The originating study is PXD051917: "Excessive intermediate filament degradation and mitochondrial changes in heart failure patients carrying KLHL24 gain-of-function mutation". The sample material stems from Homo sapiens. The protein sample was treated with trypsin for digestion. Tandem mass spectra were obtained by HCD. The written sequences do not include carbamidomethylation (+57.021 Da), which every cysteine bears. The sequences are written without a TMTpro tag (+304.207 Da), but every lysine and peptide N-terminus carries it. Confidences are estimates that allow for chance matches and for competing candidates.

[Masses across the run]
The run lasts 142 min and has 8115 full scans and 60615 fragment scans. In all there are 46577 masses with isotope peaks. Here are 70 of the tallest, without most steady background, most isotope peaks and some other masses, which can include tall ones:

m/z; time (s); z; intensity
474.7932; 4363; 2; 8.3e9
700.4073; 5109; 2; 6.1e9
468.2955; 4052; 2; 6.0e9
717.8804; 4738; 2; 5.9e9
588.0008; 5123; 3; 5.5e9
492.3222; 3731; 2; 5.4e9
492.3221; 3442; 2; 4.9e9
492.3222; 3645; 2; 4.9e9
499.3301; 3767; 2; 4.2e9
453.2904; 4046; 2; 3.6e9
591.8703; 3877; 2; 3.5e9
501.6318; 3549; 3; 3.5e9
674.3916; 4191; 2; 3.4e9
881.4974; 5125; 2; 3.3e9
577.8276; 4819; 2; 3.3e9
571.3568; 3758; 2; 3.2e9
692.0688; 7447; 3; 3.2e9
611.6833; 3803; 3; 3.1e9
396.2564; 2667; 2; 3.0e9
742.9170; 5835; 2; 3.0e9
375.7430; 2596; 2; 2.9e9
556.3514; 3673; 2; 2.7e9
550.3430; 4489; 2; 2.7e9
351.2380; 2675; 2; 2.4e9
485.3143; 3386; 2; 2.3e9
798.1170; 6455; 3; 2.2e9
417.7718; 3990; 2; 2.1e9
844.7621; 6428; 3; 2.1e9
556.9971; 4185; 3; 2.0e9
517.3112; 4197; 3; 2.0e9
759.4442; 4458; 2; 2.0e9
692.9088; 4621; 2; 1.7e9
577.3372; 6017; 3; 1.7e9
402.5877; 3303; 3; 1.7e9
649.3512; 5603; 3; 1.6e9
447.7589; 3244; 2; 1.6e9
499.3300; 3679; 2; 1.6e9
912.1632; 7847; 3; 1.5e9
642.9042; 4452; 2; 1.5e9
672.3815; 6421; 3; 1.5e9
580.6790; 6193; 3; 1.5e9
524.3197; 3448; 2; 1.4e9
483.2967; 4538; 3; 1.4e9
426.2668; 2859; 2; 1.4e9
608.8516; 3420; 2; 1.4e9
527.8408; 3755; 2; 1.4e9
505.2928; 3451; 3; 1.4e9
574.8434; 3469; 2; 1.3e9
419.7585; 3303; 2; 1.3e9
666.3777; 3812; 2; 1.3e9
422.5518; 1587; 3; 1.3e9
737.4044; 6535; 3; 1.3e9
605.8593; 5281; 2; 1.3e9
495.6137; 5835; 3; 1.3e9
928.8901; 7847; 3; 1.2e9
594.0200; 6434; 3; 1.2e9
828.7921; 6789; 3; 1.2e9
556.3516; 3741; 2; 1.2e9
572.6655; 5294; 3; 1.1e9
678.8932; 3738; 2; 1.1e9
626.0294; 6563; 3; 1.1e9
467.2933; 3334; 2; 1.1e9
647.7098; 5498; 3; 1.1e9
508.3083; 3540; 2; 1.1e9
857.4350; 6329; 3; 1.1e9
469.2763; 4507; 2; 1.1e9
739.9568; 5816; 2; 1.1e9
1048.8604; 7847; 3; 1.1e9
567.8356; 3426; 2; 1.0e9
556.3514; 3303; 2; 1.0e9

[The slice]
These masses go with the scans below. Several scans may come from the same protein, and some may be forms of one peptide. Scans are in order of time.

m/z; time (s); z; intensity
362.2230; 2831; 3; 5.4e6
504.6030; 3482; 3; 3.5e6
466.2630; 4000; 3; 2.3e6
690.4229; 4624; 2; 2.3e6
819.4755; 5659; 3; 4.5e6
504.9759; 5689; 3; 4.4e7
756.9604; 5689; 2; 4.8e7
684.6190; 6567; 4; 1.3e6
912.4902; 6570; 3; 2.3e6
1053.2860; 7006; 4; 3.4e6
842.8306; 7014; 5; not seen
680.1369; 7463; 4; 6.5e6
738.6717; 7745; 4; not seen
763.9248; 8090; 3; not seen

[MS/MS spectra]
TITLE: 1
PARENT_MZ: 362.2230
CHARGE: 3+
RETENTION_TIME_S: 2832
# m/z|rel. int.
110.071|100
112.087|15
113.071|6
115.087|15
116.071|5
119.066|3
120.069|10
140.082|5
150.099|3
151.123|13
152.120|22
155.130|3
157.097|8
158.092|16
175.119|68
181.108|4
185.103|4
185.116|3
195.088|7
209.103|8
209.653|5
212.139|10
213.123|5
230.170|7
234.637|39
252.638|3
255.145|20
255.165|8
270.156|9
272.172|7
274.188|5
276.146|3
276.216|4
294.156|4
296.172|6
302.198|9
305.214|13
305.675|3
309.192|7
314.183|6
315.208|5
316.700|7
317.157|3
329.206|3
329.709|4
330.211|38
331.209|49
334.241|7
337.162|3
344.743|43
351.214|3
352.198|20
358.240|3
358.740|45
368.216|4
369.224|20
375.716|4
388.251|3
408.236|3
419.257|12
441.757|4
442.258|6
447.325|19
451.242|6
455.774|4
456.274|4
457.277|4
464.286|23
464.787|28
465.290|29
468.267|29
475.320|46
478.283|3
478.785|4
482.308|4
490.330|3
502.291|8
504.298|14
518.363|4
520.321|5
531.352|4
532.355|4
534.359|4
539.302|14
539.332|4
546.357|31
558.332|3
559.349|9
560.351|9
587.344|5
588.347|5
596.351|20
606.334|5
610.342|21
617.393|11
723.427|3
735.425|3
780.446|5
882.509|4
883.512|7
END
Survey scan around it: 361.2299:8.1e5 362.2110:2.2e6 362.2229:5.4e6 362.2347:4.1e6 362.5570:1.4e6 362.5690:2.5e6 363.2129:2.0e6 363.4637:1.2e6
Fragment ions: y1 +R 175.119; y2 +V 274.188; y3 +G 331.209; y4 +H 468.267; y4++ 234.637; y5 +A 539.302; y5++ 270.156; y6 +A 610.342; y6++ 305.675; y7 +I 723.427; b2 +GI 475.320; b3 +A 546.357; b4 +A 617.393; b7++ +HGV 455.774; y1-NH3 158.092; y3-NH3 314.183; y4-NH3 451.242; a1 334.241; a2 447.325; a3 518.363; int(GV) 157.097; int(AH-CO) 181.108; int(HG) 195.088; int(AH) 209.103; int(HGV) 294.156; int(AAHG) 337.162; imm(H) 110.071; imm(R-NH3) 112.087; intact tag 305.214; b7++ isotope 456.274
Top hit: GIAAHGVR (firm, 99%)
Protein: Integrator complex subunit 7 (INTS7, Q9NVH2)

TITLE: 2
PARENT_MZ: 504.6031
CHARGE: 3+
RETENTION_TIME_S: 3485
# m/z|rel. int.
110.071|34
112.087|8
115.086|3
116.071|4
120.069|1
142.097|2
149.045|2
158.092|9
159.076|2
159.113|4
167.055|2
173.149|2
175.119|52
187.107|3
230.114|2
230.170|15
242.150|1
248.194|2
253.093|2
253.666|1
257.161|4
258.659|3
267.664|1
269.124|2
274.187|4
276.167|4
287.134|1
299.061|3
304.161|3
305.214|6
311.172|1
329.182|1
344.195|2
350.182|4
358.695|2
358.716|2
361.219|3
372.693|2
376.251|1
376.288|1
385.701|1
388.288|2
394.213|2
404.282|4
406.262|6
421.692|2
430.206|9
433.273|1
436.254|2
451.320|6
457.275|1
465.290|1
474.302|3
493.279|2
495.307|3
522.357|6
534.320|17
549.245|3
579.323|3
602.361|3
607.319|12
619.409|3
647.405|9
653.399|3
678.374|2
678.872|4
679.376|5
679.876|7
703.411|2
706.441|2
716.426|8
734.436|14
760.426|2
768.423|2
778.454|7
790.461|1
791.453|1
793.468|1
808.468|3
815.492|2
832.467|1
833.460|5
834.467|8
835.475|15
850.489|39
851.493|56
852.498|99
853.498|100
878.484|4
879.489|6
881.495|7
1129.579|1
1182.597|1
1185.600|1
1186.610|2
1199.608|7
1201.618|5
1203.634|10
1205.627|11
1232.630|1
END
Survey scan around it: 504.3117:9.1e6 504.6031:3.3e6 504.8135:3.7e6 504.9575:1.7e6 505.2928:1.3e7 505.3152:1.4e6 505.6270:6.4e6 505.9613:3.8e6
Fragment ions: y1 +K 451.320; y2 +A 522.357; y3 +M 653.399; y4 +D 768.423; b1 +M 436.254; b2 +G 493.279; b3 +N 607.319; b4++ +H 372.693; b5++ +D 430.206; b5-NH3++ 421.692; a3 579.323; imm(H) 110.071; intact tag 305.214
Top hit: MGNHDMAK (good, 90%)
Protein: Integrator complex subunit 7 (INTS7, Q9NVH2)

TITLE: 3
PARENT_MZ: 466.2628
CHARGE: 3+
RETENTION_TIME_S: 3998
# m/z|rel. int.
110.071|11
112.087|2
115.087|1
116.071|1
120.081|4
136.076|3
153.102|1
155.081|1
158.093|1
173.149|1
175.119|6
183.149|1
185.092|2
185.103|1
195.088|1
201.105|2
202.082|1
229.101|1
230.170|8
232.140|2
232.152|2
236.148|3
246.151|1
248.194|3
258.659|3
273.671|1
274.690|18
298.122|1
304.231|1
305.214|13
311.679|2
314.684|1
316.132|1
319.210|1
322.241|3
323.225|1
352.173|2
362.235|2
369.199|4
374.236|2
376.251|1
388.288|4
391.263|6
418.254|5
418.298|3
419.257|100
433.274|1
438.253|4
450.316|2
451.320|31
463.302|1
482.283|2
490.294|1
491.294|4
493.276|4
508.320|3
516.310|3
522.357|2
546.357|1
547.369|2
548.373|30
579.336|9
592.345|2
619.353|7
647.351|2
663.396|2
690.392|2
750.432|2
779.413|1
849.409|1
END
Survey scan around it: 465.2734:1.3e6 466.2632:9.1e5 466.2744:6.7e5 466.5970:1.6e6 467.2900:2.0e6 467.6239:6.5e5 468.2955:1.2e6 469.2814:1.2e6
Fragment ions: y1 +K 451.320; y2 +P 548.373; y2++ 274.690; y3 +D 663.396; y4 +S 750.432; b1 +N 419.257; b2 +P 516.310; b3 +M 647.351; b5 +SD 849.409; a1 391.263; a3 619.353; int(PM-CO) 201.105; int(PM) 229.101; int(PMS-H2O) 298.122; int(PMS) 316.132; intact tag 305.214
Top hit: NPMSDPK (firm, 99%)
Protein: Nuclear pore complex protein Nup98-Nup96 (NUP98, P52948)

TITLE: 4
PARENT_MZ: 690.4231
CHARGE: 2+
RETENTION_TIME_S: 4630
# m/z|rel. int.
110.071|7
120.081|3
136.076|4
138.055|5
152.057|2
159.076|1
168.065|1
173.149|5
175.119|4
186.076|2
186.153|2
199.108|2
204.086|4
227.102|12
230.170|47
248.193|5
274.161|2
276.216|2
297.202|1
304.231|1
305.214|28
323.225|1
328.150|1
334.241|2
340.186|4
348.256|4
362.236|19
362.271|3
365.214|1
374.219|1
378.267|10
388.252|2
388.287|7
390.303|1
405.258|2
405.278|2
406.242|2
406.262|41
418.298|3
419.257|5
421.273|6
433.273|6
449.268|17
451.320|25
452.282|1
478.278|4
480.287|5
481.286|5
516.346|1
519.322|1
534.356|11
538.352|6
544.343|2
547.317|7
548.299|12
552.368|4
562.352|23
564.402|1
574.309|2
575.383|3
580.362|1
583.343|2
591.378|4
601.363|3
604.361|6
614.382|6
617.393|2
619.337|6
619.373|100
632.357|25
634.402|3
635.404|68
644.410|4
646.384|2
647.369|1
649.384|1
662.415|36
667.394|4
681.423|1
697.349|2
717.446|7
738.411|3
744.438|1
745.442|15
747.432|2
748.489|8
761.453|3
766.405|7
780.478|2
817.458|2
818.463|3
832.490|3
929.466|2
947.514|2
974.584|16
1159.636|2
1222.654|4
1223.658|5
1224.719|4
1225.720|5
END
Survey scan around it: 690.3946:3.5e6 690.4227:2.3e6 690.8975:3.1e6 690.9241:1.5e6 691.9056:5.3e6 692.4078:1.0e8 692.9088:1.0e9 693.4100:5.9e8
Fragment ions: y1 +K 451.320; y2 +S 538.352; y3 +P 635.404; y4 +I 748.489; y6 +PE 974.584; b1 +T 406.262; b3 +PE 632.357; b4 +I 745.442; y3-H2O 617.393; a1 378.267; a3 604.361; a4 717.446; precursor-H2O++ 681.423; int(PEI) 340.186; intact tag 305.214
Top hit: TPEIPSK (fair, 80%) / TPELPSK (speculative, 15%)
Protein: Sorting nexin-24 (SNX24, Q9Y343) (or a close relative)

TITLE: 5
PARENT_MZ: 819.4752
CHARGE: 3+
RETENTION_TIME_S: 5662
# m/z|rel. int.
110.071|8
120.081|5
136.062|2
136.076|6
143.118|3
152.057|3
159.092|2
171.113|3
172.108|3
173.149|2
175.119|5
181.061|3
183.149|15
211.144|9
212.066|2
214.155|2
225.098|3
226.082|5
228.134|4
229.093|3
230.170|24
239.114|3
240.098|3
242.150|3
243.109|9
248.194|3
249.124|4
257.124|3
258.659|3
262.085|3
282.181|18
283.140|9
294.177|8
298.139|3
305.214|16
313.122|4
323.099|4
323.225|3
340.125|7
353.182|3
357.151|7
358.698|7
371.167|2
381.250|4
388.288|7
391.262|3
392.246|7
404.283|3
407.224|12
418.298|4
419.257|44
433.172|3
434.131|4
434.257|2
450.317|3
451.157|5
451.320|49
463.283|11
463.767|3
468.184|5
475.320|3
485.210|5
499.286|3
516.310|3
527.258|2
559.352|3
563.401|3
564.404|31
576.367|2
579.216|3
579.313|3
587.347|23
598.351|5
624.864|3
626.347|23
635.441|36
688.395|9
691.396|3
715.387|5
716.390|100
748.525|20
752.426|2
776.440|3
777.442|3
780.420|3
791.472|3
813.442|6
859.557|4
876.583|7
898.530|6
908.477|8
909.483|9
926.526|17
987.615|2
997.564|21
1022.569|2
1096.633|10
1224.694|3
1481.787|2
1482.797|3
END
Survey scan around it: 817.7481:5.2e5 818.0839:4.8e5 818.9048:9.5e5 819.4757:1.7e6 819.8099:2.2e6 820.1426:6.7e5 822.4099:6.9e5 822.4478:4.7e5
Fragment ions: y1 +K 451.320; y2 +L 564.404; y3 +A 635.441; y4 +L 748.525; y5 +Q 876.583; b1 +N 419.257; b2 +P 516.310; b3 +A 587.347; b4 +E 716.390; b5 +P 813.442; b6 +I 926.526; b7 +A 997.564; b8 +V 1096.633; b9 +Q 1224.694; y5-NH3 859.557; y6-NH3 987.615; b2-NH3 499.286; a1 391.262; a3 559.352; a4 688.395; a6 898.530; int(AV-CO) 143.118; int(AV) 171.113; int(PI-CO) 183.149; int(PI) 211.144; int(QL-CO) 214.155; int(VQ) 228.134; int(NN) 229.093; int(QL) 242.150; int(QN) 243.109; int(QQ) 257.124; int(PIA) 282.181; int(PAE) 298.139; int(QNN) 357.151; int(NQQ) 371.167; int(PIAV) 381.250; int(QNNQ) 485.210; int(PAEPIA) 579.313; intact tag 305.214
Top hit: NPAEPIAVQNNQQLALK (firm, 99%)
Protein: Integrator complex subunit 7 (INTS7, Q9NVH2)

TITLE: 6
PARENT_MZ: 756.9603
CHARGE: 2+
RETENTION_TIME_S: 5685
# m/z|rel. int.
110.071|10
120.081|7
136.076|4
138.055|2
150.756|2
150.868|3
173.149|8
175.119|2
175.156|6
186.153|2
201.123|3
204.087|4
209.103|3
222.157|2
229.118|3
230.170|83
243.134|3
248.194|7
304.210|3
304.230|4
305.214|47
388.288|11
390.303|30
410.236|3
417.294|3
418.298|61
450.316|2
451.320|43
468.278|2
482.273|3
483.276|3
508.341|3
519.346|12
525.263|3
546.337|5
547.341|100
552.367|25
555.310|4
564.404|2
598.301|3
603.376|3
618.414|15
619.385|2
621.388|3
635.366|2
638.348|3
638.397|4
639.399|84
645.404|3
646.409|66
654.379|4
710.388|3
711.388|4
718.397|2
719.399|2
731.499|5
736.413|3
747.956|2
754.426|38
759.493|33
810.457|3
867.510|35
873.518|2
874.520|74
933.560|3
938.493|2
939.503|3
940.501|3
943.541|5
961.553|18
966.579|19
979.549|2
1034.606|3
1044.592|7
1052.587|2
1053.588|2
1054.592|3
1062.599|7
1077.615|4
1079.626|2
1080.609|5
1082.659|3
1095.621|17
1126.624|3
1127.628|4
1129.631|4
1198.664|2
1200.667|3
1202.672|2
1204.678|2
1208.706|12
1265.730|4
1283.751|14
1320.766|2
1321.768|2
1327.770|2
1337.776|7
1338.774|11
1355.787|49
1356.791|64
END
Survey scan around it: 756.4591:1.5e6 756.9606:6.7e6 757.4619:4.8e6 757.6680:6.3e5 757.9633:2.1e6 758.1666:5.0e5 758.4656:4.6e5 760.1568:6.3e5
Fragment ions: y1 +K 451.320; y2 +T 552.367; y3 +S 639.399; y4 +D 754.426; y5 +L 867.510; y6 +V 966.579; y7 +E 1095.621; b1 +L 418.298; b2 +E 547.341; b3 +V 646.409; b4 +L 759.493; b5 +D 874.520; b6 +S 961.553; b7 +T 1062.599; y3-H2O 621.388; y4-H2O 736.413; y7-H2O 1077.615; b6-H2O 943.541; b7-H2O 1044.592; a1 390.303; a2 519.346; a3 618.414; a4 731.499; a6 933.560; a7 1034.606; precursor-H2O++ 747.956; int(EV-CO) 201.123; int(EV) 229.118; intact tag 305.214
Top hit: LEVLDSTK (firm, 99%)
Protein: Putative cytochrome b-c1 complex subunit Rieske-like protein 1 (UQCRFS1P1, P0C7P4) (or a close relative)

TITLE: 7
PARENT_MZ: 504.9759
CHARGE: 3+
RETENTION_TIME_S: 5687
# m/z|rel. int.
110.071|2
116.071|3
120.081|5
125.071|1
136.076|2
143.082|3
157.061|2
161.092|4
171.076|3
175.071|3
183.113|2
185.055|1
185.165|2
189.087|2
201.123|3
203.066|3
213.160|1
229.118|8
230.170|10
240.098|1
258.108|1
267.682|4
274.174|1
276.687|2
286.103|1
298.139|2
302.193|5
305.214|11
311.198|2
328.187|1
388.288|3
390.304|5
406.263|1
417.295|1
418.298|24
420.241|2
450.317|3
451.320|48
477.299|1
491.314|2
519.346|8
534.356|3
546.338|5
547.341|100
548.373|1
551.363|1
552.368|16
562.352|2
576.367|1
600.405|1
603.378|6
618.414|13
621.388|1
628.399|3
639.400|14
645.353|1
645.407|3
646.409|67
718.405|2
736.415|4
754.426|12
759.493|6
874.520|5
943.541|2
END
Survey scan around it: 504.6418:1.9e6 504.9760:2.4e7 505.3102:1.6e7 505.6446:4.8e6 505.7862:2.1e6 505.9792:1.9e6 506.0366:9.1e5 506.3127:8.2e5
The same neutral mass as scan 6, at another charge and at about the same time. The peaks in common include scan 6's b2, b3, b4, b5, y1, y2, y3 and y4.
Fragment ions: y1 +K 451.320; y2 +T 552.368; y2++ 276.687; y3 +S 639.400; y4 +D 754.426; b1 +L 418.298; b2 +E 547.341; b3 +V 646.409; b4 +L 759.493; b5 +D 874.520; y2-H2O 534.356; y2-H2O++ 267.682; y3-H2O 621.388; y3-H2O++ 311.198; y4-H2O 736.415; b3-H2O 628.399; b6-H2O 943.541; a1 390.304; a2 519.346; a3 618.414; int(ST-CO) 161.092; int(ST-H2O) 171.076; int(DS-CO) 175.071; int(DS-H2O) 185.055; int(VL-CO) 185.165; int(ST) 189.087; int(EV-CO) 201.123; int(DS) 203.066; int(VL) 213.160; int(EV) 229.118; int(VLD) 328.187; intact tag 305.214
Top hit: LEVLDSTK (firm, 99%)
Protein: Putative cytochrome b-c1 complex subunit Rieske-like protein 1 (UQCRFS1P1, P0C7P4) (or a close relative)

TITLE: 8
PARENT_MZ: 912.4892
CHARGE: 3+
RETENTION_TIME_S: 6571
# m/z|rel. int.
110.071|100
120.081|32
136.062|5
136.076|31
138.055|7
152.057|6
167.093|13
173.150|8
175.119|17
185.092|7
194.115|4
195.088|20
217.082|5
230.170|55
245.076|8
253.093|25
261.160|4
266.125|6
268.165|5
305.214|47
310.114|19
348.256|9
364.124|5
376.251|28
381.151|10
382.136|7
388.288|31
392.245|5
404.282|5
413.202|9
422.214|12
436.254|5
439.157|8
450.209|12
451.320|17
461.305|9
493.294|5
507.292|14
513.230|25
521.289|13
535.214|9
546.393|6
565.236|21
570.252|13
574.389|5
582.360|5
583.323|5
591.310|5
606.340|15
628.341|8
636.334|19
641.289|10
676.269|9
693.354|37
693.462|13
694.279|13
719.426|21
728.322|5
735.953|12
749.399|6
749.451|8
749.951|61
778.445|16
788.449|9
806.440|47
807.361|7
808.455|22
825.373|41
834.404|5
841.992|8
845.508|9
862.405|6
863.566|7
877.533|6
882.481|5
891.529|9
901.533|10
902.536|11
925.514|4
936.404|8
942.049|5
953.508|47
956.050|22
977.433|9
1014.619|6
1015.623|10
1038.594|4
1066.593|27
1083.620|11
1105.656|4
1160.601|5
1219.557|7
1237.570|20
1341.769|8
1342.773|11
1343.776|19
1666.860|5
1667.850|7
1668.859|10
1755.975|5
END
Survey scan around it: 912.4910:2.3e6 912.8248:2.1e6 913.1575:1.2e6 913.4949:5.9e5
Fragment ions: y4 513.230; y5 +G 570.252; y6 +A 641.289; y7 +S 728.322; y8 +P 825.373; y12 1237.570; b1 +A 376.251; b2 +M 507.292; b3 +E 636.334; b4 +G 693.354; b5 +I 806.440; b6 +F 953.508; b7 +I 1066.593; b8++ +K 749.951; b10++ +PS 841.992; b11++ +V 891.529; b12++ +E 956.050; y8-H2O 807.361; y9-H2O 936.404; y12-H2O 1219.557; a1 348.256; a5 778.445; a6 925.514; a7 1038.594; int(GH-CO) 167.093; int(PS) 185.092; int(GH) 195.088; int(DE-CO) 217.082; int(DE) 245.076; int(HD) 253.093; int(IF) 261.160; int(AGH) 266.125; int(GHD) 310.114; int(HDE-H2O) 364.124; int(AGHD) 381.151; int(HDE) 382.136; int(PSVE) 413.202; int(GHDE) 439.157; int(PSAGH) 450.209; int(IK) 546.393; int(PSAGHD) 565.236; int(FIK) 693.462; imm(H) 110.071; imm(F) 120.081; intact tag 305.214
Top hit: AMEGIFIKPSVEPSAGHDEL (firm, 99%)
Protein: Stromal cell-derived factor 2-like protein 1 (SDF2L1, Q9HCN8)

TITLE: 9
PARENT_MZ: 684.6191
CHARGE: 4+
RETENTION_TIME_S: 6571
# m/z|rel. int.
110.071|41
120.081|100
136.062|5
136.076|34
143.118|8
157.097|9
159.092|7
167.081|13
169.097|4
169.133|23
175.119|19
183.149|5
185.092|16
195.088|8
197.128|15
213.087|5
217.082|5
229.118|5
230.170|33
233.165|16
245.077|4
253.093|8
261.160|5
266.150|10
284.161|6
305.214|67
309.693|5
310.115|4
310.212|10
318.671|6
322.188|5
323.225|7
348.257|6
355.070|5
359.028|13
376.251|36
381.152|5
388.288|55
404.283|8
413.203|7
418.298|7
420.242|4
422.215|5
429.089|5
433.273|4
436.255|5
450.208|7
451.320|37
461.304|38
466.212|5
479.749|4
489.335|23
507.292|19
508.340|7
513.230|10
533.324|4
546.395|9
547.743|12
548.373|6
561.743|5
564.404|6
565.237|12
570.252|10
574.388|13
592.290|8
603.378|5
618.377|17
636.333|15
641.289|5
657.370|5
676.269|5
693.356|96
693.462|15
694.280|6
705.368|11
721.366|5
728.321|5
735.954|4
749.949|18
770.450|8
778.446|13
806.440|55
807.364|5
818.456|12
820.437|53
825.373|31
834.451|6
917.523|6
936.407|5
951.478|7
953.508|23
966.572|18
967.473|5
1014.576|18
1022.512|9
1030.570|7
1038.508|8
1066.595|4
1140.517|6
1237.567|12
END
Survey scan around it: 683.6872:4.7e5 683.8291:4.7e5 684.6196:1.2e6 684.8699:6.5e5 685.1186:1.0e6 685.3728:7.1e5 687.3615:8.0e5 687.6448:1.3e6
Same neutral mass as scan 8, at another charge and at about the same time. The peaks in common include scan 8's b7, b8++, y4, y5, y6, y7, y8 and y12.
Fragment ions: y4 513.230; y5 +G 570.252; y6 +A 641.289; y7 +S 728.321; y8 +P 825.373; y11 +SVE 1140.517; y12 +P 1237.567; b1 +A 376.251; b2 +M 507.292; b3 +E 636.333; b4 +G 693.356; b5 +I 806.440; b6 +F 953.508; b7 +I 1066.595; b8++ +K 749.949; y8-H2O 807.364; y9-H2O 936.407; a1 348.257; a5 778.446; int(PSV-H2O) 266.150; int(PSV) 284.161; int(GHD) 310.115; int(AGHD) 381.152; int(PSVE) 413.203; int(PSAGH) 450.208; int(PSAGHD) 565.237; int(FIK) 693.462; imm(H) 110.071; imm(F) 120.081; intact tag 305.214
Top hit: AMEGIFIKPSVEPSAGHDEL (firm, 99%)
Protein: Stromal cell-derived factor 2-like protein 1 (SDF2L1, Q9HCN8)

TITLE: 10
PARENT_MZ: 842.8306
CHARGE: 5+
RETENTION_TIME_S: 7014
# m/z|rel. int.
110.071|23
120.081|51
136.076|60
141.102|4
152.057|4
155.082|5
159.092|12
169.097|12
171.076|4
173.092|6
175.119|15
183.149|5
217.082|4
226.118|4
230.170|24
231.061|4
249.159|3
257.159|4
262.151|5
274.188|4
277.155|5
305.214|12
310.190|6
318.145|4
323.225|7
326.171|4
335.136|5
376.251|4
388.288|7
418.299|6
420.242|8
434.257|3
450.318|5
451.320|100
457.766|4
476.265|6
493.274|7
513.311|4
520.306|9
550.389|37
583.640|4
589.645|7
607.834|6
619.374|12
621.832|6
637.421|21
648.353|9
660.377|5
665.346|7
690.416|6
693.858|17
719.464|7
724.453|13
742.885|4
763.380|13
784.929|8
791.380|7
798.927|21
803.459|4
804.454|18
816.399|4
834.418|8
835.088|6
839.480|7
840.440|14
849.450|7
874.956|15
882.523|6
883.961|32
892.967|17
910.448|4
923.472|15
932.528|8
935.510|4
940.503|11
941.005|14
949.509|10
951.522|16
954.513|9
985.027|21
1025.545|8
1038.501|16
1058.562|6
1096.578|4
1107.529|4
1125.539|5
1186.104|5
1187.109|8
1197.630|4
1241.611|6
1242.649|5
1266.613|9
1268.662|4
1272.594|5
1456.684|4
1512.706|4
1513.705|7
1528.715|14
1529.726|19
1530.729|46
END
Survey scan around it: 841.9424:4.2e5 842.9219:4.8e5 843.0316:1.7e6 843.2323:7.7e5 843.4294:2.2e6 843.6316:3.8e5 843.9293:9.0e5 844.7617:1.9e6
Fragment ions: y1 +K 451.320; y2 +V 550.389; y3 +S 637.421; y4 +S 724.453; y5 +D 839.480; y5++ 420.242; y6 +D 954.513; y7 +A 1025.545; y8 +A 1096.578; y9 +T 1197.630; y10 +A 1268.662; b2 +TN 520.306; b3 +V 619.374; b4 +A 690.416; b5 +N 804.454; b6 +F 951.522; b9 +PGH 1242.649; b9++ 621.832; b10++ +S 665.346; b11++ +G 693.858; b13++ +PI 798.927; b14++ +T 849.450; b15++ +S 892.967; b16++ +I 949.509; b17++ +A 985.027; b18++ +F 1058.562; b14-H2O++ 840.440; b15-H2O++ 883.961; b16-H2O++ 940.503; int(PG) 155.082; int(AT) 173.092; int(SE) 217.082; int(DD) 231.061; int(YL-CO) 249.159; int(YL) 277.155; int(NGY) 335.136; imm(H) 110.071; imm(F) 120.081; imm(Y) 136.076; intact tag 305.214; b16-H2O++ isotope 941.005
Top hit: TNVANFPGHSGPITSIAFSENGYYLATAADDSSVK (firm, 99%)
Protein: Pre-mRNA-processing factor 19 (PRPF19, Q9UMS4)
Apparently also in the isolation window: DLDDFQSWLSR, 2+, precursor 843.43. Ions: y1 175.119; y2 262.151; b3 648.353; b4 763.380; b5 910.448; y7 923.472; b6 1038.501; b7 1125.539; y10 1266.613

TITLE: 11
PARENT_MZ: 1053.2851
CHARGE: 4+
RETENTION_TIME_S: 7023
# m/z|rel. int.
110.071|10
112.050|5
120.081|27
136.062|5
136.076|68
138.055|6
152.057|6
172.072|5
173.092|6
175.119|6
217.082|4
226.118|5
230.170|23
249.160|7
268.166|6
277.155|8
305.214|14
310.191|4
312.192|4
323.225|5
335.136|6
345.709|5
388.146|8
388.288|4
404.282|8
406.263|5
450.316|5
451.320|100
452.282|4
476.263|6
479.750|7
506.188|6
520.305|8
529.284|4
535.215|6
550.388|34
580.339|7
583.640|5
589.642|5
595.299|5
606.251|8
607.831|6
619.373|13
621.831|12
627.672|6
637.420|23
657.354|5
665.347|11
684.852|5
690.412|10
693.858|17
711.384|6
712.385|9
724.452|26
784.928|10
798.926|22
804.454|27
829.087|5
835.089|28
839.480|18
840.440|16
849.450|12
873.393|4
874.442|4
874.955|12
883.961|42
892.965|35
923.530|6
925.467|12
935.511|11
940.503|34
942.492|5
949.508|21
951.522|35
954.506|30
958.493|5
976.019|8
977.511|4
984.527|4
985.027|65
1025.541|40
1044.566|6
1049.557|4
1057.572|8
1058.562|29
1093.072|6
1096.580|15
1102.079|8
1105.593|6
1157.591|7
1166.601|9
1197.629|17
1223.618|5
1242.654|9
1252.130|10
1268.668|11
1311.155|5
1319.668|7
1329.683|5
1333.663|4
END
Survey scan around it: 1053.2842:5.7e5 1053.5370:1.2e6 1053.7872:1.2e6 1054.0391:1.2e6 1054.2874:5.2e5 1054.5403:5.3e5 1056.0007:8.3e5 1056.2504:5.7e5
Same neutral mass as scan 10, in a different charge state and at about the same time. Shared peaks include scan 10's y3, y4, y5, y6, y7, y8, y9 and y10.
Fragment ions: y1 +K 451.320; y2 +V 550.388; y3 +S 637.420; y4 +S 724.452; y5 +D 839.480; y6 +D 954.506; y7 +A 1025.541; y8 +A 1096.580; y9 +T 1197.629; y10 +A 1268.668; b1 +T 406.263; b2 +N 520.305; b3 +V 619.373; b4 +A 690.412; b5 +N 804.454; b6 +F 951.522; b8 +PG 1105.593; b9 +H 1242.654; b9++ 621.831; b10 +S 1329.683; b10++ 665.347; b11++ +G 693.858; b13++ +PI 798.926; b14++ +T 849.450; b15++ +S 892.965; b16++ +I 949.508; b17++ +A 985.027; b18++ +F 1058.562; b19++ +S 1102.079; b20++ +E 1166.601; b21++ +N 1223.618; b22++ +G 1252.130; b23++ +Y 1333.663; y14-NH3++ 874.442; b11-H2O++ 684.852; b14-H2O++ 840.440; b15-H2O++ 883.961; b16-H2O++ 940.503; b17-H2O++ 976.019; b18-H2O++ 1049.557; b19-H2O++ 1093.072; b20-H2O++ 1157.591; a6 923.530; int(NG) 172.072; int(AT) 173.092; int(SE) 217.082; int(YL-CO) 249.160; int(GPI) 268.166; int(YL) 277.155; int(PIT) 312.192; int(NGY) 335.136; int(SENG) 388.146; imm(H) 110.071; imm(F) 120.081; imm(Y) 136.076; intact tag 305.214
Top hit: TNVANFPGHSGPITSIAFSENGYYLATAADDSSVK (firm, 99%)
Protein: Pre-mRNA-processing factor 19 (PRPF19, Q9UMS4)

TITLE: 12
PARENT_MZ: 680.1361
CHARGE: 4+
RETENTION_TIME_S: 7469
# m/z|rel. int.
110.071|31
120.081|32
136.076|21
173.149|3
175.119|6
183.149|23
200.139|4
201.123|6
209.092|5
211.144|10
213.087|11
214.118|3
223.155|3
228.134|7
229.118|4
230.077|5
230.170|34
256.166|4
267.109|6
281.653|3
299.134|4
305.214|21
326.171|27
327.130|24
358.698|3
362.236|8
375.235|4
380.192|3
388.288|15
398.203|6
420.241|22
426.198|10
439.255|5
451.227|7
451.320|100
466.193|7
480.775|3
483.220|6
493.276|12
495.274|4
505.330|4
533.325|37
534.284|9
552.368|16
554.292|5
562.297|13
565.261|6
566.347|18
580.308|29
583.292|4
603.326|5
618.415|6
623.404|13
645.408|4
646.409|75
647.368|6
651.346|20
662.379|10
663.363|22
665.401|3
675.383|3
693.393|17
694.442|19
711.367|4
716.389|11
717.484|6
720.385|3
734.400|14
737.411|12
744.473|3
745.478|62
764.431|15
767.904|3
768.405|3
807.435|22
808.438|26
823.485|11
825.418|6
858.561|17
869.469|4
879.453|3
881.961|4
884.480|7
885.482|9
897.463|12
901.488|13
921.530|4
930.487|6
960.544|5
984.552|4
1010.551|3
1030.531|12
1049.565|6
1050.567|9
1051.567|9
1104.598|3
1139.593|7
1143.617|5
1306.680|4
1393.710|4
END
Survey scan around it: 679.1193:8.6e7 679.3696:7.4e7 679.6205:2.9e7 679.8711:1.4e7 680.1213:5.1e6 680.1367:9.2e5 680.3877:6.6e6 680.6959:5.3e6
Fragment ions: y1 +K 451.320; y2 +T 552.368; y3 +A 623.404; y4 +A 694.442; y5 +E 823.485; y6 +H 960.544; y6++ 480.775; y8 +GS 1104.598; y9++ +T 603.326; y11++ +TD 711.367; y12++ +L 767.904; y13++ +D 825.418; y14++ +L 881.961; y15++ +P 930.487; b1 +D 420.241; b2 +I 533.325; b3 +L 646.409; b4 +V 745.478; b5 +L 858.561; a2 505.330; a3 618.415; a4 717.484; int(PLD) 326.171; int(LPLD) 439.255; imm(H) 110.071; intact tag 305.214; y12++ isotope 768.405
Top hit: DILVLPLDLTDTGSHEAATK (firm, 99%)
Protein: Dehydrogenase/reductase SDR family member 7 (DHRS7, Q9Y394)
Apparently also in the isolation window: DNLSYIEHIFEISR, 3+, precursor 680.70. Ions: y1 175.119; y3 375.235; b2 534.284; b3 647.368; y5 651.346; b4 734.400; y6 764.431; b5 897.463; y7 901.488; b6 1010.551; y8 1030.531; b7 1139.593; y9 1143.617; y10 1306.680; y11 1393.710

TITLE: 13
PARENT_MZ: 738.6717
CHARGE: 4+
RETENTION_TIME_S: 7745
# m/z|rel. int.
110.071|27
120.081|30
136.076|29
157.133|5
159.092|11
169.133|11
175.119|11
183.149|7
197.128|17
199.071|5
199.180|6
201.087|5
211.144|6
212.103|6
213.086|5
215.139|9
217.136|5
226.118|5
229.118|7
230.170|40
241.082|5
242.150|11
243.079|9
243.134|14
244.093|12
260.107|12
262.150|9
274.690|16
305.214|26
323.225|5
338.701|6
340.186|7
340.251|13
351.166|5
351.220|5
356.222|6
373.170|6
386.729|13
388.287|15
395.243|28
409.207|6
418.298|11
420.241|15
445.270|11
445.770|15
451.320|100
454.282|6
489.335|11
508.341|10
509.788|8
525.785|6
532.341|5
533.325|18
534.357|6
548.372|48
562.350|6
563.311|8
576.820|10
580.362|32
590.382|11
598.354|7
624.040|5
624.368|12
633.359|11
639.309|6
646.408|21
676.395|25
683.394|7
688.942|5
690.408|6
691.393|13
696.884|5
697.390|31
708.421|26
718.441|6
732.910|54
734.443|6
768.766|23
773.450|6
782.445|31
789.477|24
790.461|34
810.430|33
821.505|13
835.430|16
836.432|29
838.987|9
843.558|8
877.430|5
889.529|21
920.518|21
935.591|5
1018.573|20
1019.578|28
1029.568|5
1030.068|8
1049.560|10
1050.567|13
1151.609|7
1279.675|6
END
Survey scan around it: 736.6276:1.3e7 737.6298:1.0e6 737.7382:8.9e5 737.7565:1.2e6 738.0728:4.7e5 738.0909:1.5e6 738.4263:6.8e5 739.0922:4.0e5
Fragment ions: y1 +K 451.320; y2 +P 548.372; y2++ 274.690; b7++ 576.820; b8++ +L 633.359; b9++ +Q 697.390; b10++ +A 732.910; b11++ +V 782.445; b12++ +I 838.987; int(ELP) 340.186; imm(Y) 136.076; intact tag 305.214
Top hit: RQGLETYLQAVILENEELPK (good, 90%)
Protein: Sorting nexin-24 (SNX24, Q9Y343)
Apparently also in the isolation window: LATQSNEITIPVTFESR, 3+, precursor 737.41. Ions: y1 175.119; y2 262.150; b2 489.335; b3 590.382; y5 639.309; b4 718.441; y7 835.430; y9 1049.560

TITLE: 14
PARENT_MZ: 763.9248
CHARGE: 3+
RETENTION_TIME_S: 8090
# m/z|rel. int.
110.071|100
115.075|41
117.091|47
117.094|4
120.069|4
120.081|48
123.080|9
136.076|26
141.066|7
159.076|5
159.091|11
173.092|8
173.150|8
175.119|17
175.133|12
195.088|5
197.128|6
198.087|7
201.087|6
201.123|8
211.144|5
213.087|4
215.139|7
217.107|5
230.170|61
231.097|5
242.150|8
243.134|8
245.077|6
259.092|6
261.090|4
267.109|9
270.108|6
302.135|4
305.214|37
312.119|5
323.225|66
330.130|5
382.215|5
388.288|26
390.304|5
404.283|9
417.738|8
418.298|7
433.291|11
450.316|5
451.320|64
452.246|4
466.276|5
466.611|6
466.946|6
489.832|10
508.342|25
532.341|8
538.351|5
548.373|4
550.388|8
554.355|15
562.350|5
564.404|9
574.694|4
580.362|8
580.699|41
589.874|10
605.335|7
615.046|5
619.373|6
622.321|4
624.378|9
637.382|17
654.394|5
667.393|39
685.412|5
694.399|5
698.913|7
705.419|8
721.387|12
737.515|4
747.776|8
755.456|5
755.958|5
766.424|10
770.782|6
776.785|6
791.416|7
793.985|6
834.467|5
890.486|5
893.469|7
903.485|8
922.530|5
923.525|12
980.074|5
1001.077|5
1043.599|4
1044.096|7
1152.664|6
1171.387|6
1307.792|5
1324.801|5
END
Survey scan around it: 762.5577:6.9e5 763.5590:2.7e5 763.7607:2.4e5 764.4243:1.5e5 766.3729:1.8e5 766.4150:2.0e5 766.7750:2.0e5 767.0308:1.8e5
Fragment ions: nothing assigned
Top hit: unidentified

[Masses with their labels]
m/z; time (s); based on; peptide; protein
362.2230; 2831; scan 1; GIAAHGVR; INTS7
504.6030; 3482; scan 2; MGNHDMAK; INTS7
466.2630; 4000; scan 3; NPMSDPK; NUP98
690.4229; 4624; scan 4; TPEIPSK (I or L uncertain); SNX24 (or a close relative)
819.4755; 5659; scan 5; NPAEPIAVQNNQQLALK; INTS7
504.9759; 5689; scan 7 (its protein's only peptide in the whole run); LEVLDSTK; UQCRFS1P1 (or a close relative) (rests on one peptide)
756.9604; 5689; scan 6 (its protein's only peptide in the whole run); LEVLDSTK; UQCRFS1P1 (or a close relative) (rests on one peptide)
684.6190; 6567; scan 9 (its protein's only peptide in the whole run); AMEGIFIKPSVEPSAGHDEL; SDF2L1 (rests on one peptide)
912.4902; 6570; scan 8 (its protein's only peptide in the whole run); AMEGIFIKPSVEPSAGHDEL; SDF2L1 (rests on one peptide)
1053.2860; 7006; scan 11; TNVANFPGHSGPITSIAFSENGYYLATAADDSSVK; PRPF19
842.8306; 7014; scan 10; TNVANFPGHSGPITSIAFSENGYYLATAADDSSVK; PRPF19
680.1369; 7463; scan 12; DILVLPLDLTDTGSHEAATK; DHRS7
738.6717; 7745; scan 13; RQGLETYLQAVILENEELPK; SNX24
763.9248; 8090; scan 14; unknown; -

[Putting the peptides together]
- Scans 1, 2 and 5: 3 peptides of Integrator complex subunit 7 (INTS7, Q9NVH2). These scans cover residues 358-365, 536-543 and 814-830 of its 962 residues.
- Scans 4 and 13: 2 peptides of Sorting nexin-24 (SNX24, Q9Y343). These scans cover residues 55-61 and 75-94 of its 169 residues. 1 of the peptides could also come from a close relative.